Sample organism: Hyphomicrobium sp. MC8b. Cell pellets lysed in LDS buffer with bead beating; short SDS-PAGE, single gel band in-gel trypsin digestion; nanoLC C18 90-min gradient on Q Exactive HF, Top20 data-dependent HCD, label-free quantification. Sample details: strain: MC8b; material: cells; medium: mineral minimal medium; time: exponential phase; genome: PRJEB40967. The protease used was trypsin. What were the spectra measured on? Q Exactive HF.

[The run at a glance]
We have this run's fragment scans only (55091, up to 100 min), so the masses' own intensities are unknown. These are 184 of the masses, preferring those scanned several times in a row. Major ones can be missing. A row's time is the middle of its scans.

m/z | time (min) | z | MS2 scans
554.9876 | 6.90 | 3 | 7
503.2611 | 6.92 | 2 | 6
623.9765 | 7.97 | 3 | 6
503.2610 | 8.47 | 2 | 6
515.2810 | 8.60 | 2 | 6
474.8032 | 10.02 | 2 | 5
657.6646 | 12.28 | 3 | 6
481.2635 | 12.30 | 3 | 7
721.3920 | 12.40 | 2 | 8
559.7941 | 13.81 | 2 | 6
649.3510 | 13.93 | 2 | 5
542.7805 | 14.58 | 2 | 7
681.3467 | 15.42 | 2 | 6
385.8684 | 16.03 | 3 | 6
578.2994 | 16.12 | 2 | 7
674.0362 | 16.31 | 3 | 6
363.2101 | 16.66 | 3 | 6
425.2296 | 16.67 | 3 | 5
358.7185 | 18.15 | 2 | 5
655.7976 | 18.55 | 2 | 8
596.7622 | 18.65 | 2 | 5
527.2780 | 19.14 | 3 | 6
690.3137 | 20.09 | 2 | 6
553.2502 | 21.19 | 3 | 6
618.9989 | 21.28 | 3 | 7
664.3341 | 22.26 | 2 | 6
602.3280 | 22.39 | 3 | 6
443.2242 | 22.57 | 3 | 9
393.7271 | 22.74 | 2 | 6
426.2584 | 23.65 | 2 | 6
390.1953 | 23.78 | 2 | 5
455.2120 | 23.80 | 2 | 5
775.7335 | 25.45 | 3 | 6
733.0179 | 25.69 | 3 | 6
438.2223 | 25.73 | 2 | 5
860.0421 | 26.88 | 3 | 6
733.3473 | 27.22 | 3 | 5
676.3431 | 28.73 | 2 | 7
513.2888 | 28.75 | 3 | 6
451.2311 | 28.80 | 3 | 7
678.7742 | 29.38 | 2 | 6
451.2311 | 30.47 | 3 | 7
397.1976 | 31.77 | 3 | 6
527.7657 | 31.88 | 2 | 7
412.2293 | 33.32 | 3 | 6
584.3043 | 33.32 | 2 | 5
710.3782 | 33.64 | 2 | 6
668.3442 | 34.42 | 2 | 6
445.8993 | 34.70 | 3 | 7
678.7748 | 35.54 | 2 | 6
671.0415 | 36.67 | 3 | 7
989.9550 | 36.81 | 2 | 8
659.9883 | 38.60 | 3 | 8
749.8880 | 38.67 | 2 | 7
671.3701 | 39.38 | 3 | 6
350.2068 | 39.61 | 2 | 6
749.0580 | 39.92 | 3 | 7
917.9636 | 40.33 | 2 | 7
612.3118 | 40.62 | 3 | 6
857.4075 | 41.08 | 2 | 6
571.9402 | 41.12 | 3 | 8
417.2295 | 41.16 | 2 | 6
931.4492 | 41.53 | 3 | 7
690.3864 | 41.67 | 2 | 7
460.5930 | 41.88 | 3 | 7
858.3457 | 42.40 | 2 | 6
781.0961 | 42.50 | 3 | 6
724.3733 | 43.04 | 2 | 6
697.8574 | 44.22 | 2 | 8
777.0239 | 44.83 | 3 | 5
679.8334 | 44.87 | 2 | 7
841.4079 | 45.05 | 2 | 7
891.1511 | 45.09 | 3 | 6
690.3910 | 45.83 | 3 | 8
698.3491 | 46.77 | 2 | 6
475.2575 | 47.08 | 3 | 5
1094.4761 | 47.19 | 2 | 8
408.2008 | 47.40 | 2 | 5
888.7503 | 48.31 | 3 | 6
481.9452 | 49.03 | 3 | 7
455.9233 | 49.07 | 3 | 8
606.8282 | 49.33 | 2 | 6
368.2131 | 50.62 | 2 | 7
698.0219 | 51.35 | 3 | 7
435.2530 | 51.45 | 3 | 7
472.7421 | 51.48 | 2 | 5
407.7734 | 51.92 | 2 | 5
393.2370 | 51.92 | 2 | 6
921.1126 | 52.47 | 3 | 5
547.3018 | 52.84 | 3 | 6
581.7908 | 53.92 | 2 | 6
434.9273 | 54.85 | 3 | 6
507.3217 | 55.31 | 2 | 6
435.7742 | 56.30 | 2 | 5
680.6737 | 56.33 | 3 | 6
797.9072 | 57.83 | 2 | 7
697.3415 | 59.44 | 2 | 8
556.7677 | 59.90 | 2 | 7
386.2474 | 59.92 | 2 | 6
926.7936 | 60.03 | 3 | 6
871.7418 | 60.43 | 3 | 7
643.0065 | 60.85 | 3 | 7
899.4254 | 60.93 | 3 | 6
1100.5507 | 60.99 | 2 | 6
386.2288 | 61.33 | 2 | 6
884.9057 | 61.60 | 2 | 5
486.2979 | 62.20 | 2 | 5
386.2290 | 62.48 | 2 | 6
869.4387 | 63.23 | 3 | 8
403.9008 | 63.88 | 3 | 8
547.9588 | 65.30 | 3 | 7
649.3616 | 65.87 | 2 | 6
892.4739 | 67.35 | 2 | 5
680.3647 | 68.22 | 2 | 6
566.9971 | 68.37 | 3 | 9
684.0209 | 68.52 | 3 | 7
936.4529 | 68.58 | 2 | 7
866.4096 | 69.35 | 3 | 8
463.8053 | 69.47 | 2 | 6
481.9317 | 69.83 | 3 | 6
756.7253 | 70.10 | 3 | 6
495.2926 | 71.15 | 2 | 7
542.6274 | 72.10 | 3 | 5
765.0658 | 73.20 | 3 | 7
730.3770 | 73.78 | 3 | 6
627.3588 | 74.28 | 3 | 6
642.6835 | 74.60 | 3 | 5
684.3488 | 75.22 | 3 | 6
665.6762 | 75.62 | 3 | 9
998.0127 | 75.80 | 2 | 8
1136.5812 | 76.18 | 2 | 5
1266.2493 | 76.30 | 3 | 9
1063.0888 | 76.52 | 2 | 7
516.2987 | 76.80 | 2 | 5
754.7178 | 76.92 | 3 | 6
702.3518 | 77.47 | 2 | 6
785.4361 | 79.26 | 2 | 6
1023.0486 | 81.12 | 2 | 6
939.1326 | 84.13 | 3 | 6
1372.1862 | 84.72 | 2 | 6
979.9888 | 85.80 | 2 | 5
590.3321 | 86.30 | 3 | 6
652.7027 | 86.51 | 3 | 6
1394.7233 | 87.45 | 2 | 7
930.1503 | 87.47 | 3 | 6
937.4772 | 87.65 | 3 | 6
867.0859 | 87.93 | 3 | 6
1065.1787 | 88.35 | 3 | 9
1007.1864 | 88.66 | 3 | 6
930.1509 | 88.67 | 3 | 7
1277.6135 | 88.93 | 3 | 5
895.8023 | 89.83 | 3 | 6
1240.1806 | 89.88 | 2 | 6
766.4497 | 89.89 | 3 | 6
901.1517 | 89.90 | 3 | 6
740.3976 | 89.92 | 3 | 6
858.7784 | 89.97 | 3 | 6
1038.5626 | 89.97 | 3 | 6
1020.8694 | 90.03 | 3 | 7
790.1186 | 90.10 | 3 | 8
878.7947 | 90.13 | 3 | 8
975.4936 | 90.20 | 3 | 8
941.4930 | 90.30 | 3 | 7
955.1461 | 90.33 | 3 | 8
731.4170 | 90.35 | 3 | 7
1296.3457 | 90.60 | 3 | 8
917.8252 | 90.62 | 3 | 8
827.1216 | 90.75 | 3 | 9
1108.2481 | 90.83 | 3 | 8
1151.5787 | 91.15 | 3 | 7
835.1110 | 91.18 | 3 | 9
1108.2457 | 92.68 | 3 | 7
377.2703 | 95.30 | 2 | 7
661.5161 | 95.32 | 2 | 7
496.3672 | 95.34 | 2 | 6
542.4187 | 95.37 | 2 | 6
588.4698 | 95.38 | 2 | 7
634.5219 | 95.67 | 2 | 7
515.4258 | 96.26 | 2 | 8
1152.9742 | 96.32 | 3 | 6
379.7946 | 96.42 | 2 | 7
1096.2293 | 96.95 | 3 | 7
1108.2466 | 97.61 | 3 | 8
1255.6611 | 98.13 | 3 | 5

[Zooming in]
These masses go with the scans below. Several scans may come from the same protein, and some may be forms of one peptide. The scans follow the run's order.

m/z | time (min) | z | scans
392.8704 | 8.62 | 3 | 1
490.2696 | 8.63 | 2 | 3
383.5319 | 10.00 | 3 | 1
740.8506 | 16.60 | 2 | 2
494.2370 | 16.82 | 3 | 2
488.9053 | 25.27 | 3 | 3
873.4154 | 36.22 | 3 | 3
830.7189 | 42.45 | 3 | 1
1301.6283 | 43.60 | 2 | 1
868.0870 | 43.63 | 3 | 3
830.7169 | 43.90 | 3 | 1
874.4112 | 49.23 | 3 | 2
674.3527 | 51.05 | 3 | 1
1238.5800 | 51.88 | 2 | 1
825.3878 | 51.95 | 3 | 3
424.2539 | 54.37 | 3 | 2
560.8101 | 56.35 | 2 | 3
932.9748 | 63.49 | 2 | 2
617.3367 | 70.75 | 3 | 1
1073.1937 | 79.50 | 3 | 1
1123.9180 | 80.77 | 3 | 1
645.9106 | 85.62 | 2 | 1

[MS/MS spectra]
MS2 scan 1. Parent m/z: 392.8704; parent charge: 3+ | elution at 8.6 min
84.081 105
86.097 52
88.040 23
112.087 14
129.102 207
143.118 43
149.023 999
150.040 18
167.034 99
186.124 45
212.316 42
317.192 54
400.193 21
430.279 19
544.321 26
Sequence: none found

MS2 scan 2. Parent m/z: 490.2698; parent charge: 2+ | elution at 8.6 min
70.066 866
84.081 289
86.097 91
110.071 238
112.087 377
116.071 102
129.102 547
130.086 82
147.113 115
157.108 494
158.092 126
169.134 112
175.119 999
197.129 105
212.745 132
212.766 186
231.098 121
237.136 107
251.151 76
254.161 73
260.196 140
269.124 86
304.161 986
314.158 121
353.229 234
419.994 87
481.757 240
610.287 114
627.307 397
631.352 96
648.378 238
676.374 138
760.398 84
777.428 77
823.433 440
Sequence: RPVPPEQ[Deamidated]R (prob. 0.99)
Assigned peaks: y1 (175.12), y2 (304.16), imm(P) (70.07), y1-H2O (157.11), y7 (823.43), y5 (627.31), imm(R-NH3) (112.09), prec-NH3++ (481.76), a6 (648.38), b3 (353.23), b6 (676.37), y1-NH3 (158.09), y5++ (314.16), y5-NH3 (610.29), internal PV-CO (169.13), b2-NH3 (237.14), internal PV (197.13), b2 (254.16)

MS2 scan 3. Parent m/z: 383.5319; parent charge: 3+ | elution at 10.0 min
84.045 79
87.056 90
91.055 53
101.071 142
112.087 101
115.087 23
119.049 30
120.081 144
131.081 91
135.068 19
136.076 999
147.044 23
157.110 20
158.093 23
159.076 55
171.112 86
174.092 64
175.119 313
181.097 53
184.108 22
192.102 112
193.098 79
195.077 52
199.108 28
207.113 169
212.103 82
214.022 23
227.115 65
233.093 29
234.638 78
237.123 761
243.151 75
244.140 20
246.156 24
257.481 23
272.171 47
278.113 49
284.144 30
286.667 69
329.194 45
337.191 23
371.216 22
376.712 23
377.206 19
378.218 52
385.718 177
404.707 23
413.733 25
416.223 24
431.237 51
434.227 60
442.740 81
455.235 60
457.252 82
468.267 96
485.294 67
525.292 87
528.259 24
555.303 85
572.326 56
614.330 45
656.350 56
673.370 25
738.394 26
Sequence: TYNPTSPGRR (prob. 0.99)
From: Large ribosomal subunit protein uL2 (rplB, A0A1I7ND60, Hyphomicrobium facile)
Assigned peaks: imm(Y) (136.08), a2 (237.12), y1 (175.12), y7++ (385.72), imm(R-NH3) (112.09), y4-NH3 (468.27), imm(N) (87.06), internal PT-CO (171.11), y5-NH3 (555.30), internal NP (212.10), y8++ (442.74), y4-NH3++ (234.64), y4++ (243.15), y5++ (286.67), y4 (485.29), y8-NH3++ (434.23), y6-NH3 (656.35), y5 (572.33), internal PT-H2O (181.10), internal YN (278.11), internal PT (199.11), y6 (673.37), y7+++ (257.48), y1-NH3 (158.09), y6++ (337.19), y7-H2O++ (376.71), internal NP-CO (184.11), y3-NH3 (371.22), y1-H2O (157.11), y7-NH3++ (377.21)

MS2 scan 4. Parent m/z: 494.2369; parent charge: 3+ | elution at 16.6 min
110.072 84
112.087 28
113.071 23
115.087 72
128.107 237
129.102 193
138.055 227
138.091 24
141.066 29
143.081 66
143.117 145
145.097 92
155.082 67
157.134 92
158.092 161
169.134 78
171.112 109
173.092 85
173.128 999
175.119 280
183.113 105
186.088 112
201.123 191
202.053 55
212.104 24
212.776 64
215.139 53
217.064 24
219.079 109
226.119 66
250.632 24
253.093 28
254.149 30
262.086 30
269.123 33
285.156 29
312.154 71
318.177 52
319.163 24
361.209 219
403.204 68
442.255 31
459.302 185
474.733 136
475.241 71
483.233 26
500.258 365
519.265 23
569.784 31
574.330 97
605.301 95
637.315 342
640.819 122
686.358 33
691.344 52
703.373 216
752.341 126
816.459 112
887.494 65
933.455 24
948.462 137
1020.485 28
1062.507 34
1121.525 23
Sequence: SIAM[Oxidation]NPVDHPNGGR (prob. 0.99)
From: Large ribosomal subunit protein uL2 (rplB, A0A1I7ND60, Hyphomicrobium facile)
Assigned peaks: a2 (173.13), y5 (500.26), y6 (637.32), y1 (175.12), b2 (201.12), y1-NH3 (158.09), y9 (948.46), y9++ (474.73), y7 (752.34), internal AM[Oxidation] (219.08), b2-H2O (183.11), imm(H) (110.07), internal PVD (312.15), y4 (403.20), y10 (1062.51), internal PNG (269.12), internal M[Oxidation]N (262.09), b3-H2O (254.15), internal DH (253.09), imm(R-NH3) (112.09), y5-NH3 (483.23), y6++ (319.16), internal NP (212.10), y5++ (250.63)

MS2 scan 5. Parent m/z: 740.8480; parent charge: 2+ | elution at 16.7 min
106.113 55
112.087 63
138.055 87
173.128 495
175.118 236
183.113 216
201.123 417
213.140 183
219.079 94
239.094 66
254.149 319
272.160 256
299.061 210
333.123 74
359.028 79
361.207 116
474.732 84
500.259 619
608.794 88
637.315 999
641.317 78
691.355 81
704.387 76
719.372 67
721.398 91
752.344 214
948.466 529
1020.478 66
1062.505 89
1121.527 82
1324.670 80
The same neutral mass as scan 4, in a different charge state and at about the same time. Shared peaks include that scan's b2, y1, y5, y6, y7, y9, y9++ and y10.
Sequence: SIAM[Oxidation]NPVDHPNGGR (prob. 0.90)
From: Large ribosomal subunit protein uL2 (rplB, A0A1I7ND60, Hyphomicrobium facile)
Assigned peaks: y6 (637.32), y5 (500.26), y9 (948.47), a2 (173.13), b2 (201.12), b3-H2O (254.15), b3 (272.16), y1 (175.12), b2-H2O (183.11), y7 (752.34), internal AM[Oxidation] (219.08), y10 (1062.51), y9++ (474.73), internal AM[Oxidation]N (333.12), imm(R-NH3) (112.09)

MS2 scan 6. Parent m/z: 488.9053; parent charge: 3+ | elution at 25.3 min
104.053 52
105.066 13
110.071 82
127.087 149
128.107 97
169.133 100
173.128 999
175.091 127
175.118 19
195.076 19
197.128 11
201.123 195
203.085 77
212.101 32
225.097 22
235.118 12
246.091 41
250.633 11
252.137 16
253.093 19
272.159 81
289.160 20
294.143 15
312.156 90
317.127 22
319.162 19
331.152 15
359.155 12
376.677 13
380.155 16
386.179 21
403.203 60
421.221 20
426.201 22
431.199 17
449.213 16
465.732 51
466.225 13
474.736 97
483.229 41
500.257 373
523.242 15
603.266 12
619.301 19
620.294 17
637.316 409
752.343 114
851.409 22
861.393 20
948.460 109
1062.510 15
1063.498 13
Against scan 5, this peptide measures about 15.99 Da lighter. Recurring here: scan 5's b2, b3, y1, y5, y6, y7, y9 and y9++.
Sequence: SIAMNPVDHPNGGR (prob. 0.99)
From: Large ribosomal subunit protein uL2 (rplB, A0A1I7ND60, Hyphomicrobium facile)
Assigned peaks: a2 (173.13), y6 (637.32), y5 (500.26), b2 (201.12), internal AM-CO (175.09), y7 (752.34), y9 (948.46), internal PV-CO (169.13), y9++ (474.74), internal PVD (312.16), imm(H) (110.07), b3 (272.16), internal AM (203.09), b4 (403.20), imm(M) (104.05), y9-H2O++ (465.73), b9++ (483.23), internal MN (246.09), internal NP (212.10), internal DH-CO (225.10), y8 (851.41), internal NPVD (426.20), internal AMN (317.13), y4-NH3 (386.18), y3 (289.16), y1 (175.12), internal DH (253.09), y6++ (319.16), y6-NH3 (620.29), internal PVDH (449.21), b10-NH3++ (523.24), b10 (1062.51), y7++ (376.68), y9-NH3++ (466.23), internal HP (235.12), y5++ (250.63), internal PV (197.13)

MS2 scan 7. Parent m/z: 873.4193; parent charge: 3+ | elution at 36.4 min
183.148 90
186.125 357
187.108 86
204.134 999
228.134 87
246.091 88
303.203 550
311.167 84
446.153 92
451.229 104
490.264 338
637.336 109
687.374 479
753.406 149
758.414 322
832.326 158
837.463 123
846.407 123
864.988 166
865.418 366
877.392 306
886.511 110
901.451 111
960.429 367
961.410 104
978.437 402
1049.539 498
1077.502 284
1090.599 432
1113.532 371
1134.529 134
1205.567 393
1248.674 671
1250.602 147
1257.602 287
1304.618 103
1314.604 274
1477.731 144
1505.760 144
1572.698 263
Sequence: KVSAEC[Carbamidomethyl]MATVGAVSNPDHM[Oxidation]NTVVGK (prob. 0.90)
From: a variant or close relative of Large ribosomal subunit protein uL2 (rplB, A0A1I7ND60, Hyphomicrobium facile)
Assigned peaks: y2 (204.13), y3 (303.20), y10-CH4SO (1049.54), b9 (978.44), b12 (1205.57), y10 (1113.53), b9-H2O (960.43), y2-H2O (186.13), b8 (877.39), b10 (1077.50), y12 (1314.60), y12-CH4SO (1250.60), y15-CH4SO (1477.73), b11 (1134.53), y8 (901.45), y8++ (451.23), b9-NH3 (961.41), b13 (1304.62), internal VGA (228.13), y2-NH3 (187.11)

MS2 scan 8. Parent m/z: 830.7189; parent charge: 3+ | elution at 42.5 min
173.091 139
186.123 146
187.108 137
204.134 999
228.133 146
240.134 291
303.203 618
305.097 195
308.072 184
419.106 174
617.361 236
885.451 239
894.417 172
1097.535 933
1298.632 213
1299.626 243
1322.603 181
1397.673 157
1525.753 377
Sequence: VSAEC[Carbamidomethyl]M[Oxidation]ATVGAVSNPDHMNTVVGK (prob. 0.90)
From: a variant or close relative of Large ribosomal subunit protein uL2 (rplB, A0A1I7ND60, Hyphomicrobium facile)
Assigned peaks: y2 (204.13), y10 (1097.54), y3 (303.20), y15 (1525.75), b3-H2O (240.13), y12 M+1 (1299.63), y8 (885.45), y6 (617.36), y12 (1298.63), internal C[Carbamidomethyl]M[Oxidation] (308.07), y13 (1397.67), internal VGA (228.13), y2-H2O (186.12), internal AT (173.09), b2 (187.11)

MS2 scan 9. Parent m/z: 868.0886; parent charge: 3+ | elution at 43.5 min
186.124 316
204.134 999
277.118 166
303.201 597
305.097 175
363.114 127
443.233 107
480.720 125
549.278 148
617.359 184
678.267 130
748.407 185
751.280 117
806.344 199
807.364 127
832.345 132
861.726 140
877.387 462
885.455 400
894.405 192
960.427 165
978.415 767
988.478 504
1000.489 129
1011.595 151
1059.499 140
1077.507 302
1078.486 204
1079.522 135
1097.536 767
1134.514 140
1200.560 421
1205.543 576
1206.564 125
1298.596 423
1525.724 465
Relative to scan 7, the neutral mass is about 15.99 Da lighter. Recurring here: scan 7's b8, b10, b11, b12, y2 and y3. Shifted by that mass, divided by the ion's charge: scan 7's y8 to 885.46, y8++ to 443.23, y10 to 1097.54, y12 to 1298.60.
Sequence: KVSAEC[Carbamidomethyl]MATVGAVSNPDHMNTVVGK (prob. 0.99)
From: a variant or close relative of Large ribosomal subunit protein uL2 (rplB, A0A1I7ND60, Hyphomicrobium facile)
Assigned peaks: y2 (204.13), y10 (1097.54), y3 (303.20), b12 (1205.54), y15 (1525.72), b8 (877.39), y12 (1298.60), y8 (885.46), y2-H2O (186.12), b10 (1077.51), b7 (806.34), y7 (748.41), y6 (617.36), b9-H2O (960.43), y10++ (549.28), b10-H2O (1059.50), b11 (1134.51), y10-H2O (1079.52), y9 (1000.49), internal C[Carbamidomethyl]MA (363.11), b9-H2O++ (480.72), y8++ (443.23)

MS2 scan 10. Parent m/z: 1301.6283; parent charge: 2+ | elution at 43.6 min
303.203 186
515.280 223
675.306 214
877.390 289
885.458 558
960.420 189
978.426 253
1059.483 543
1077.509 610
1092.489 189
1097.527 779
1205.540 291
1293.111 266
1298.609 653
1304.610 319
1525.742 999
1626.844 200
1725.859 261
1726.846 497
Same neutral mass as scan 9, at another charge and at about the same time. Recurring here: that scan's b8, b10, y3, y8, y10, y12 and y15.
Sequence: KVSAEC[Carbamidomethyl]MATVGAVSNPDHMNTVVGK (prob. 0.90)
From: a variant or close relative of Large ribosomal subunit protein uL2 (rplB, A0A1I7ND60, Hyphomicrobium facile)
Assigned peaks: y15 (1525.74), y10 (1097.53), y12 (1298.61), b10 (1077.51), y8 (885.46), b10-H2O (1059.48), b13 (1304.61), b8 (877.39), prec-NH3++ (1293.11), y17 (1725.86), b9 (978.43), b5 (515.28), b6 (675.31), b21-NH3++ (1092.49), b9-H2O (960.42), y3 (303.20)

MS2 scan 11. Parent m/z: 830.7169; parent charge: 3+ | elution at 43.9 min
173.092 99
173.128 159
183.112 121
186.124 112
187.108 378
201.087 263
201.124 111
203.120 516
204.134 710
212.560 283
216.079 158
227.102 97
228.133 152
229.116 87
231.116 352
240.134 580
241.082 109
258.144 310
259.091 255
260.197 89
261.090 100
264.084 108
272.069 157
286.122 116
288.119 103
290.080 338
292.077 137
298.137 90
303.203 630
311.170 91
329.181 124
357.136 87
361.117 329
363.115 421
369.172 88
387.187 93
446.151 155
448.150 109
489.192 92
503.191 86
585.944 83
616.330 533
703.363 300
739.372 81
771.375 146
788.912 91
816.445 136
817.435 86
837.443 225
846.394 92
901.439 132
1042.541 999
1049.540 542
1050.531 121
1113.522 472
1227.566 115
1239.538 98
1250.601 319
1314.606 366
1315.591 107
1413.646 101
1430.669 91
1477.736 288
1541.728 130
Same precursor as scan 8. A modification may sit on another residue here, which would move the fragments between the two sites. Recurring here: scan 8's b2, y2 and y3.
Sequence: VSAEC[Carbamidomethyl]MATVGAVSNPDHM[Oxidation]NTVVGK (prob. 0.90)
From: a variant or close relative of Large ribosomal subunit protein uL2 (rplB, A0A1I7ND60, Hyphomicrobium facile)
Assigned peaks: y2 (204.13), y3 (303.20), b3-H2O (240.13), y10-CH4SO (1049.54), y10 (1113.52), internal C[Carbamidomethyl]MA (363.12), b2 (187.11), y12 (1314.61), internal AEC[Carbamidomethyl] (361.12), b3 (258.14), y15-CH4SO (1477.74), internal VGA (228.13), y15++ (771.38), y8 (901.44), y15 (1541.73), internal ATVG (329.18), y11 (1227.57), y2-H2O (186.12), internal SAEC[Carbamidomethyl] (448.15), internal SAE (288.12), b4 (387.19), b4-H2O (369.17), y15-CH4SO++ (739.37)

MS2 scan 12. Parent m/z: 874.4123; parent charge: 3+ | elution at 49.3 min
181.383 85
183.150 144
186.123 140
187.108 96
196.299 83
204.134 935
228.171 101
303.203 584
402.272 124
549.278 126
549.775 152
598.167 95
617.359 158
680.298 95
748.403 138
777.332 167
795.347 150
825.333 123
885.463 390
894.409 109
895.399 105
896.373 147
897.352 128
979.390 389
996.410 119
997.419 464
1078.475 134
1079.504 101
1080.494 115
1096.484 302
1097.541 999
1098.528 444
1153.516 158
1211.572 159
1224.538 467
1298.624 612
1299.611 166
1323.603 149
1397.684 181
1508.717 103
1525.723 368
Sequence: KVSAEC[Carbamidomethyl]M[Oxidation]ATVGAVSNPDHMNTVVGK as its M+3 isotope (prob. 0.90)
From: a variant or close relative of Large ribosomal subunit protein uL2 (rplB, A0A1I7ND60, Hyphomicrobium facile)
Assigned peaks: y10 (1097.54), y2 (204.13), y12 (1298.62), y3 (303.20), y8 (885.46), y13 (1397.68), y11 (1211.57), y6 (617.36), y10++ M+1 (549.78), y2-H2O (186.12), y7 (748.40), y10++ (549.28), y4 (402.27), y15-NH3 (1508.72), b2 (228.17), y2-NH3 (187.11)

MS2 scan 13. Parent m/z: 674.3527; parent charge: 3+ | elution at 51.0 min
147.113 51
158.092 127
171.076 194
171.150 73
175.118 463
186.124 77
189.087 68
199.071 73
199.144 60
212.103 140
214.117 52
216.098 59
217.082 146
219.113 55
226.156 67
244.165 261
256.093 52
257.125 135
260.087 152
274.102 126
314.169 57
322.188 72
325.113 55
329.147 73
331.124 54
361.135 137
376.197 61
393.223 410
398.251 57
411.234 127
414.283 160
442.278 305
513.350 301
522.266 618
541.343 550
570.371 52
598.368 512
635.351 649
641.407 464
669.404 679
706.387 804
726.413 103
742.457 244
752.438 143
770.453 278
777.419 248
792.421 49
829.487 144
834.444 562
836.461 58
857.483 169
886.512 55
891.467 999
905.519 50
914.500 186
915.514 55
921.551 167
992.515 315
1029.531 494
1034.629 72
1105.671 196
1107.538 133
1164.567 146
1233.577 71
Sequence: RATIVGATSGDTGGAAIEAFR (prob. 0.99)
From: Threonine synthase (SAMN04488557_2877, A0A1I7NQL9, Hyphomicrobium facile)
Assigned peaks: y9 (891.47), y6 (706.39), b7 (669.40), y5 (635.35), y4 (522.27), y8 (834.44), b5 (541.34), b6 (598.37), b11 (1029.53), a7 (641.41), y1 (175.12), y3 (393.22), y10 (992.52), b4 (442.28), a5 (513.35), b8 (770.45), y7 (777.42), a8 (742.46), internal TS-H2O (171.08), b10 (914.50), b9 (857.48), a4 (414.28), internal SGD (260.09), internal DT (217.08), y12 (1164.57), a9 (829.49), b8-H2O (752.44), internal TSGD (361.14), internal GGAA (257.13), y11 (1107.54), y1-NH3 (158.09), internal GDT (274.10), internal DT-H2O (199.07), y2 (322.19), y13-H2O (1233.58), internal TS (189.09), y3-NH3 (376.20), internal TGG (216.10), internal AIE (314.17), a10 (886.51), internal AF (219.11), internal GDTG (331.12), a6 (570.37), internal GDT-H2O (256.09)

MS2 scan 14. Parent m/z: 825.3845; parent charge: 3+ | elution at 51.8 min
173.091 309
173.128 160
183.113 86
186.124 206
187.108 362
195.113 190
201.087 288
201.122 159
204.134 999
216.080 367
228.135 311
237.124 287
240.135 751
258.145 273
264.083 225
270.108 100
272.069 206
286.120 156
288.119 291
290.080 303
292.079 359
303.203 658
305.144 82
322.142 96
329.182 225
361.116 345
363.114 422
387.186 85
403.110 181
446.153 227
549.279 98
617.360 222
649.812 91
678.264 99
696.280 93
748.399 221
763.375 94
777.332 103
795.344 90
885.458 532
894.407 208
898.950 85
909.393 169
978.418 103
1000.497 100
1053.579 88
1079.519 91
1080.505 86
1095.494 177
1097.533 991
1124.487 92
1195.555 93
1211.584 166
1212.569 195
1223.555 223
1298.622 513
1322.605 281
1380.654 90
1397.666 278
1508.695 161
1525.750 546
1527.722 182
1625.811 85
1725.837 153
Compared with scan 11, the neutral mass is about 16.00 Da lighter. Recurring here: scan 11's b2, b3, b4, y2 and y3. Shifted by that mass: that scan's y8 to 885.46, y10 to 1097.53, y11 to 1211.58, y12 to 1298.62, y15 to 1525.75.
Sequence: VSAEC[Carbamidomethyl]MATVGAVSNPDHMNTVVGK (prob. 0.99)
From: a variant or close relative of Large ribosomal subunit protein uL2 (rplB, A0A1I7ND60, Hyphomicrobium facile)
Assigned peaks: y2 (204.13), y10 (1097.53), b3-H2O (240.14), y3 (303.20), y15 (1525.75), y8 (885.46), y12 (1298.62), internal C[Carbamidomethyl]MA (363.11), b2 (187.11), internal C[Carbamidomethyl]M (292.08), internal AEC[Carbamidomethyl] (361.12), internal VGA (228.14), internal AT (173.09), internal EC[Carbamidomethyl] (290.08), internal SAE (288.12), internal AE (201.09), y13 (1397.67), b3 (258.15), internal C[Carbamidomethyl]M-CO (264.08), internal ATVG (329.18), y6 (617.36), y7 (748.40), internal EC[Carbamidomethyl]-H2O (272.07), y2-H2O (186.12), y11 (1211.58), y15-NH3 (1508.70), internal TV-CO (173.13), internal TV (201.12), y17 (1725.84), internal SAE-H2O (270.11), y9 (1000.50), b6 (678.26), y10++ (549.28), y15++ (763.38), internal PDHMNT (696.28), y10-H2O (1079.52), y12++ (649.81), y13-NH3 (1380.65), internal TV-H2O (183.11), y10-NH3 (1080.51), y18++ (898.95), b4 (387.19)

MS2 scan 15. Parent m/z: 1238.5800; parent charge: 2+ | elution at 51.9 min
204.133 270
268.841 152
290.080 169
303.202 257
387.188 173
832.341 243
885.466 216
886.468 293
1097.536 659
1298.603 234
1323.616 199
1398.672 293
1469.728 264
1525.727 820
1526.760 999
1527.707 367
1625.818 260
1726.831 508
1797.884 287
Sequence: VSAEC[Carbamidomethyl]MATVGAVSNPDHMNTVVGK as its M+2 isotope (prob. 0.90)
From: a variant or close relative of Large ribosomal subunit protein uL2 (rplB, A0A1I7ND60, Hyphomicrobium facile)
Assigned peaks: y15 (1525.73), y10 (1097.54), y8 M+1 (886.47), y2 (204.13), y3 (303.20), b8-H2O (832.34), y12 (1298.60), y8 (885.47), b4 (387.19), internal EC[Carbamidomethyl] (290.08)

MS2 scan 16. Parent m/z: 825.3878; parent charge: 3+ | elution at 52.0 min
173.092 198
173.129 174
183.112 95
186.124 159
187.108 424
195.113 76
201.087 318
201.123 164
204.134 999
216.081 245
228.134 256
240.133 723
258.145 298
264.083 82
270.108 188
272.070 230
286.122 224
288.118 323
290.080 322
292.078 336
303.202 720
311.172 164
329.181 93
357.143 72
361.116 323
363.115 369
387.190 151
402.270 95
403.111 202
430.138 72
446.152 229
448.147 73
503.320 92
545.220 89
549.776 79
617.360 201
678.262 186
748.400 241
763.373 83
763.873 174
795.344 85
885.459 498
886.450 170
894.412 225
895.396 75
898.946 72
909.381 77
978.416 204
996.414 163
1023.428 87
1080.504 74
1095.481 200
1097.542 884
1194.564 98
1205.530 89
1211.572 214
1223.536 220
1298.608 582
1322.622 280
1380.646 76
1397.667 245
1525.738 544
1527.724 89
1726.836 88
The same precursor as scan 14 and at about the same time. Shared peaks include that scan's y8, y10, y11, y12, y13, y15, y15++ and y18++.
Sequence: VSAEC[Carbamidomethyl]MATVGAVSNPDHMNTVVGK (prob. 0.99)
From: a variant or close relative of Large ribosomal subunit protein uL2 (rplB, A0A1I7ND60, Hyphomicrobium facile)
Assigned peaks: y2 (204.13), y10 (1097.54), b3-H2O (240.13), y3 (303.20), y12 (1298.61), y15 (1525.74), y8 (885.46), b2 (187.11), internal C[Carbamidomethyl]MA (363.12), internal C[Carbamidomethyl]M (292.08), internal SAE (288.12), internal AEC[Carbamidomethyl] (361.12), internal EC[Carbamidomethyl] (290.08), internal AE (201.09), b3 (258.15), internal VGA (228.13), y13 (1397.67), y7 (748.40), internal EC[Carbamidomethyl]-H2O (272.07), y11 (1211.57), y6 (617.36), internal AT (173.09), internal SAE-H2O (270.11), b6 (678.26), internal TV-CO (173.13), internal TV (201.12), y2-H2O (186.12), b4 (387.19), y11-NH3 (1194.56), y4 (402.27), internal TV-H2O (183.11), internal ATVG (329.18), y5 (503.32), y15++ (763.37), internal C[Carbamidomethyl]M-CO (264.08), y13-NH3 (1380.65), y10-NH3 (1080.50), internal SAEC[Carbamidomethyl] (448.15), y18++ (898.95)

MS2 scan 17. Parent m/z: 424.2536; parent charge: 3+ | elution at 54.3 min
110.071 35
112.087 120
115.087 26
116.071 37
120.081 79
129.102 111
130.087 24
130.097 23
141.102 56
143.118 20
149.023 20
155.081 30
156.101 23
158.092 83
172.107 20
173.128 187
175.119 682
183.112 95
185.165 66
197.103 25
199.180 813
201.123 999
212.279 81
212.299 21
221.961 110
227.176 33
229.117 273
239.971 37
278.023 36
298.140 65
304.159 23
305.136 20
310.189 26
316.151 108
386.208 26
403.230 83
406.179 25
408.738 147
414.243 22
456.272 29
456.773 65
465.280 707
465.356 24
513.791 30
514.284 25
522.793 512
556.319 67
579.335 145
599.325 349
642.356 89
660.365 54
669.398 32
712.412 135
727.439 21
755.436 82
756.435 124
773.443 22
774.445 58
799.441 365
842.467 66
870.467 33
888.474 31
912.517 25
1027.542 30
Sequence: LIDLSLGRVER (prob. 0.99)
From: Dihydrofolate synthase/folylpolyglutamate synthase (SAMN04488557_0393, A0A1I7MV21, Hyphomicrobium facile)
Assigned peaks: internal LS (201.12), a2 (199.18), y8++ (465.28), y1 (175.12), y9++ (522.79), y7-NH3 (799.44), y5-NH3 (599.33), internal ID (229.12), internal LS-CO (173.13), y7++ (408.74), y10++ (579.34), imm(R-NH3) (112.09), internal DLS (316.15), internal LS-H2O (183.11), y3 (403.23), y1-NH3 (158.09), internal DLS-H2O (298.14), b2 (227.18), y9-H2O++ (513.79), y9-NH3 (1027.54), y8-H2O++ (456.27), y8-NH3 (912.52), y9-NH3++ (514.28), y2 (304.16), internal SLGR (414.24)

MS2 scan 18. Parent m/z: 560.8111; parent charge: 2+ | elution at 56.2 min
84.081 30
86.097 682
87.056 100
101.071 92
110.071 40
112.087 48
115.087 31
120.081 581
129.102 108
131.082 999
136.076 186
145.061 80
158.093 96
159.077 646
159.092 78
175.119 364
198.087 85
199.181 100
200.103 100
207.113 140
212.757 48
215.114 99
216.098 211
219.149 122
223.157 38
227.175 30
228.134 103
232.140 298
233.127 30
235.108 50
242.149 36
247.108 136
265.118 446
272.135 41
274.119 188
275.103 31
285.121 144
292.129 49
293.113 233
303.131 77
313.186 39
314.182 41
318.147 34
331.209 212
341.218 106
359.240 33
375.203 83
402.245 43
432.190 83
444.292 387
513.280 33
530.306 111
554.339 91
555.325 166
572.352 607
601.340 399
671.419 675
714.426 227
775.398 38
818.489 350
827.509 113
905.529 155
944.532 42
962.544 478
Sequence: SAGSFVQLVGR (prob. 0.99)
From: Large ribosomal subunit protein uL2 (rplB, A0A1I7ND60, Hyphomicrobium facile)
Assigned peaks: a2 (131.08), imm(L/I) (86.10), y6 (671.42), b2 (159.08), y5 (572.35), imm(F) (120.08), y9 (962.54), y4 (444.29), y1 (175.12), y7 (818.49), y2 (232.14), y3 (331.21), b3 (216.10), internal GSF-H2O (274.12), y5-NH3 (555.33), y8 (905.53), b4-H2O (285.12), internal SF-CO (207.11), internal VQL (341.22), internal VQ (228.13), y2-NH3 (215.11), y1-NH3 (158.09), imm(Q) (101.07), b3-H2O (198.09), b5-H2O (432.19), internal FVQ (375.20), internal GS (145.06), b4 (303.13), internal SF (235.11), internal GSF (292.13), imm(R-NH3) (112.09), y9-H2O (944.53), y3-NH3 (314.18), internal QL (242.15)

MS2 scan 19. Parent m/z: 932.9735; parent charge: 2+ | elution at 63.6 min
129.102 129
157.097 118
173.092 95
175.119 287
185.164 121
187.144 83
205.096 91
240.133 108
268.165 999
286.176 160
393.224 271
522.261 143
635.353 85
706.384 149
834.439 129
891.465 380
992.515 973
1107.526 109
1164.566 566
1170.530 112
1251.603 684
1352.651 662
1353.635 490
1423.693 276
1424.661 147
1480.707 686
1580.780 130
Compared with scan 13, the neutral mass is about 156.10 Da lighter. Recurring here: scan 13's y4, y5, y6, y8, y9, y10, y11 and y12. Shifted by that mass: scan 13's b4 to 286.18 (b3 here).
Sequence: ATIVGATSGDTGGAAIEAFR (prob. 0.99)
From: Threonine synthase (SAMN04488557_2877, A0A1I7NQL9, Hyphomicrobium facile)
Assigned peaks: b3-H2O (268.17), y10 (992.52), y16 (1480.71), y13 (1251.60), y14 (1352.65), y12 (1164.57), y9 (891.47), y1 (175.12), y15 (1423.69), y3 (393.22), b3 (286.18), y6 (706.38), y4 (522.26), y8 (834.44), internal VG-CO (129.10), internal VG (157.10), y11 (1107.53), b2 (173.09), y5 (635.35)

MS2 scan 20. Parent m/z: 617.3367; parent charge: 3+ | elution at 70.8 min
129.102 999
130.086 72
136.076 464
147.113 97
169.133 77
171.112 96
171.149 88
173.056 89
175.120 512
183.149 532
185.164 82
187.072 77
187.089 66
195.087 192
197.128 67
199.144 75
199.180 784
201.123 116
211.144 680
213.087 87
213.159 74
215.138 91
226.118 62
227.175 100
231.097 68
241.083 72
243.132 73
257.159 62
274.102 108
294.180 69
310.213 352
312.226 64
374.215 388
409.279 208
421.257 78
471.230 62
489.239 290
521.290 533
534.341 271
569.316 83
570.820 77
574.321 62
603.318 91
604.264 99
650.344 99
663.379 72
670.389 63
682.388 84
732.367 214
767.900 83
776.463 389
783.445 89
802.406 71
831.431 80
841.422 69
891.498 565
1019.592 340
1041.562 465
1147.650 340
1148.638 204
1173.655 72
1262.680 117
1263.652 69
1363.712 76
Sequence: IVEETEGAKDLELFVR as its M+2 isotope (prob. 0.90)
From: ornithine decarboxylase (SAMN04488557_4150, A0A1I7NWZ5, Hyphomicrobium facile)
Assigned peaks: y7 (891.50), y1 (175.12), y6 (776.46), y10 (1147.65), y8 (1019.59), y4 (534.34), a2 (185.16), y3 (421.26), b2 (213.16), y5 (663.38), y2-NH3 (257.16), y10++ (574.32)

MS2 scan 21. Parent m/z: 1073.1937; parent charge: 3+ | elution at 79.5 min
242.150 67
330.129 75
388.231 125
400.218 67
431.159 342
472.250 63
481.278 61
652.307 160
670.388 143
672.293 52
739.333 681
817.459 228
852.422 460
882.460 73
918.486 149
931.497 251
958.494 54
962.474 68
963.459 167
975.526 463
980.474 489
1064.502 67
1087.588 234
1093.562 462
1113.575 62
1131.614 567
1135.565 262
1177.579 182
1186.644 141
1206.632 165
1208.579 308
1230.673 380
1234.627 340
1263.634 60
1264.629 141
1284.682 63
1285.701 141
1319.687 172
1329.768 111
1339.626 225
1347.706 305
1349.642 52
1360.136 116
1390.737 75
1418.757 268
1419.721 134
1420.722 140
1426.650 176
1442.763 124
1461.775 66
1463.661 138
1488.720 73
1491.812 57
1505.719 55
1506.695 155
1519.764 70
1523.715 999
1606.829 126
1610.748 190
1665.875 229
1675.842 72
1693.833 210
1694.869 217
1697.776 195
Sequence: no confident match

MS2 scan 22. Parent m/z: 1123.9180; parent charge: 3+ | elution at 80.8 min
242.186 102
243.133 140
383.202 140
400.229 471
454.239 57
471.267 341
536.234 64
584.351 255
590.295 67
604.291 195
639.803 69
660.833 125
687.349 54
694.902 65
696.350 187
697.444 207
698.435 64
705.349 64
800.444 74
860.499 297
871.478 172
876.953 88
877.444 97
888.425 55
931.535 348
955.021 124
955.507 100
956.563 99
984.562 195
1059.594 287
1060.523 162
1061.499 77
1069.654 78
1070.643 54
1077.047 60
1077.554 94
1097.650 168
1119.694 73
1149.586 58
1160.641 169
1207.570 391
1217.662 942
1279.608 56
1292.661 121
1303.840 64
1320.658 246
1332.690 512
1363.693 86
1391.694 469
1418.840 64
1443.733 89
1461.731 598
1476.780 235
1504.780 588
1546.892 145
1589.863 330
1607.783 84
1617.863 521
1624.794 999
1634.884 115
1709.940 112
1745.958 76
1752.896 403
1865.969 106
Sequence: LEYDPNRTAFIALIKYEDGTQAYILAPQR (prob. 0.50) / LEYDPNRTAFIALLKYEDGTQAYILAPQR (prob. 0.50)
Leucine and isoleucine cannot be told apart here.
From: Large ribosomal subunit protein uL2 (rplB, A0A1I7ND60, Hyphomicrobium facile)
Assigned peaks (top candidate): y14 (1624.79), y11 (1217.66), y13 (1461.73), b13 (1504.78), b14 (1617.86), y12 (1332.69), y3 (400.23), b12 (1391.69), y15 (1752.90), b10 (1207.57), y8 (931.54), y4 (471.27), a14 (1589.86), y7 (860.50), y9 (1059.59), y5 (584.35), b11 (1320.66), a13 (1476.78), b10++ (604.29), b12++ (696.35), y10 (1160.64), b2 (243.13), y3-NH3 (383.20), b11++ (660.83), b16++ (955.02), a11 (1292.66), y16 (1865.97), internal IK (242.19), b18++ M+1 (1077.55), y13-H2O (1443.73), y15++ (876.95), a12 (1363.69), y14-NH3 (1607.78), b15 (1745.96), internal KYED (536.23), b18++ (1077.05), y4-NH3 (454.24), b7 (888.43), b12-H2O++ (687.35)

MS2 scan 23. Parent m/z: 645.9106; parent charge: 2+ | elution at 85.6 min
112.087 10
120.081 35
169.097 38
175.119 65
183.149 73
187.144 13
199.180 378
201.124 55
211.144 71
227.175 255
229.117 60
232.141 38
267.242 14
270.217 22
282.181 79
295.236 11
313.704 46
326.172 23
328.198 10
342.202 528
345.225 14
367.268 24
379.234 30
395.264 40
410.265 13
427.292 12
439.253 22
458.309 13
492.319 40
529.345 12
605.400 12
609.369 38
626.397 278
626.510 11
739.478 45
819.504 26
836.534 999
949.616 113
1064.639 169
Sequence: LLDLPLPALIGR (prob. 0.99)
From: Dihydrofolate synthase/folylpolyglutamate synthase (SAMN04488557_0393, A0A1I7MV21, Hyphomicrobium facile)
Assigned peaks: y8 (836.53), b3 (342.20), a2 (199.18), y6 (626.40), b2 (227.18), y10 (1064.64), y9 (949.62), internal LPA (282.18), internal LP-CO (183.15), internal LP (211.14), y1 (175.12), internal LD (229.12), internal LD-CO (201.12), y6++ (313.70), y7 (739.48), internal LPAL (395.26), internal PLPAL (492.32), internal PA (169.10), y2 (232.14), y6-NH3 (609.37), internal PLPA (379.23), y8-NH3 (819.50), internal DLP (326.17), internal LDLP (439.25), y3 (345.23), y4 (458.31), internal PLPALI (605.40), y5 (529.35), y3-NH3 (328.20), imm(R-NH3) (112.09)

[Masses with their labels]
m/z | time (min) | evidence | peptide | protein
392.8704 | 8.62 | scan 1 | unknown | -
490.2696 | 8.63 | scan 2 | RPVPPEQ[Deamidated]R | -
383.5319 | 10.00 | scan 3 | TYNPTSPGRR | rplB
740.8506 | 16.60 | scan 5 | SIAM[Oxidation]NPVDHPNGGR | rplB
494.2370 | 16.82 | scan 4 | SIAM[Oxidation]NPVDHPNGGR | rplB
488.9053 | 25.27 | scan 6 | SIAMNPVDHPNGGR | rplB
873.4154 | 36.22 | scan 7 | KVSAEC[Carbamidomethyl]MATVGAVSNPDHM[Oxidation]NTVVGK | a variant or close relative of rplB
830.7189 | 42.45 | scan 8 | VSAEC[Carbamidomethyl]M[Oxidation]ATVGAVSNPDHMNTVVGK | a variant or close relative of rplB
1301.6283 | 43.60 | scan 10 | KVSAEC[Carbamidomethyl]MATVGAVSNPDHMNTVVGK | a variant or close relative of rplB
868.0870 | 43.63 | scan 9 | KVSAEC[Carbamidomethyl]MATVGAVSNPDHMNTVVGK | a variant or close relative of rplB
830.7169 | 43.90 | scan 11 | VSAEC[Carbamidomethyl]MATVGAVSNPDHM[Oxidation]NTVVGK | a variant or close relative of rplB
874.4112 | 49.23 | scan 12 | KVSAEC[Carbamidomethyl]M[Oxidation]ATVGAVSNPDHMNTVVGK as its M+3 isotope | a variant or close relative of rplB
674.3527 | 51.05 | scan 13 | RATIVGATSGDTGGAAIEAFR | Threonine synthase (A0A1I7NQL9)
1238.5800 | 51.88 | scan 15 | VSAEC[Carbamidomethyl]MATVGAVSNPDHMNTVVGK as its M+2 isotope | a variant or close relative of rplB
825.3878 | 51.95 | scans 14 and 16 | VSAEC[Carbamidomethyl]MATVGAVSNPDHMNTVVGK | a variant or close relative of rplB
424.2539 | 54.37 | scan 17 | LIDLSLGRVER | Dihydrofolate synthase/folylpolyglutamate synthase (A0A1I7MV21)
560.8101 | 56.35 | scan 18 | SAGSFVQLVGR | rplB
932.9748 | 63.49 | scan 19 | ATIVGATSGDTGGAAIEAFR | Threonine synthase (A0A1I7NQL9)
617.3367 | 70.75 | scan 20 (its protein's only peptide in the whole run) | IVEETEGAKDLELFVR as its M+2 isotope | ornithine decarboxylase (A0A1I7NWZ5) (rests on one peptide)
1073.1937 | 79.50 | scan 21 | unknown | -
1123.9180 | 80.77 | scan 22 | LEYDPNRTAFIALIKYEDGTQAYILAPQR (I or L uncertain) | rplB
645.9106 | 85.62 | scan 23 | LLDLPLPALIGR | Dihydrofolate synthase/folylpolyglutamate synthase (A0A1I7MV21)

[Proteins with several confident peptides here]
- Scans 3, 4, 5, 6, 7, 8, 9, 10, 11, 12, 14, 15, 16, 18 and 22: 6 peptides of Large ribosomal subunit protein uL2 (rplB, A0A1I7ND60, Hyphomicrobium facile) or of its close relatives.
- Scans 13 and 19: 2 peptides of Threonine synthase (SAMN04488557_2877, A0A1I7NQL9, Hyphomicrobium facile). These scans cover residues 133-153 of its 464 residues.
- Scans 17 and 23: 2 peptides of Dihydrofolate synthase/folylpolyglutamate synthase (SAMN04488557_0393, A0A1I7MV21, Hyphomicrobium facile). These scans cover residues 24-34 and 250-261 of its 449 residues.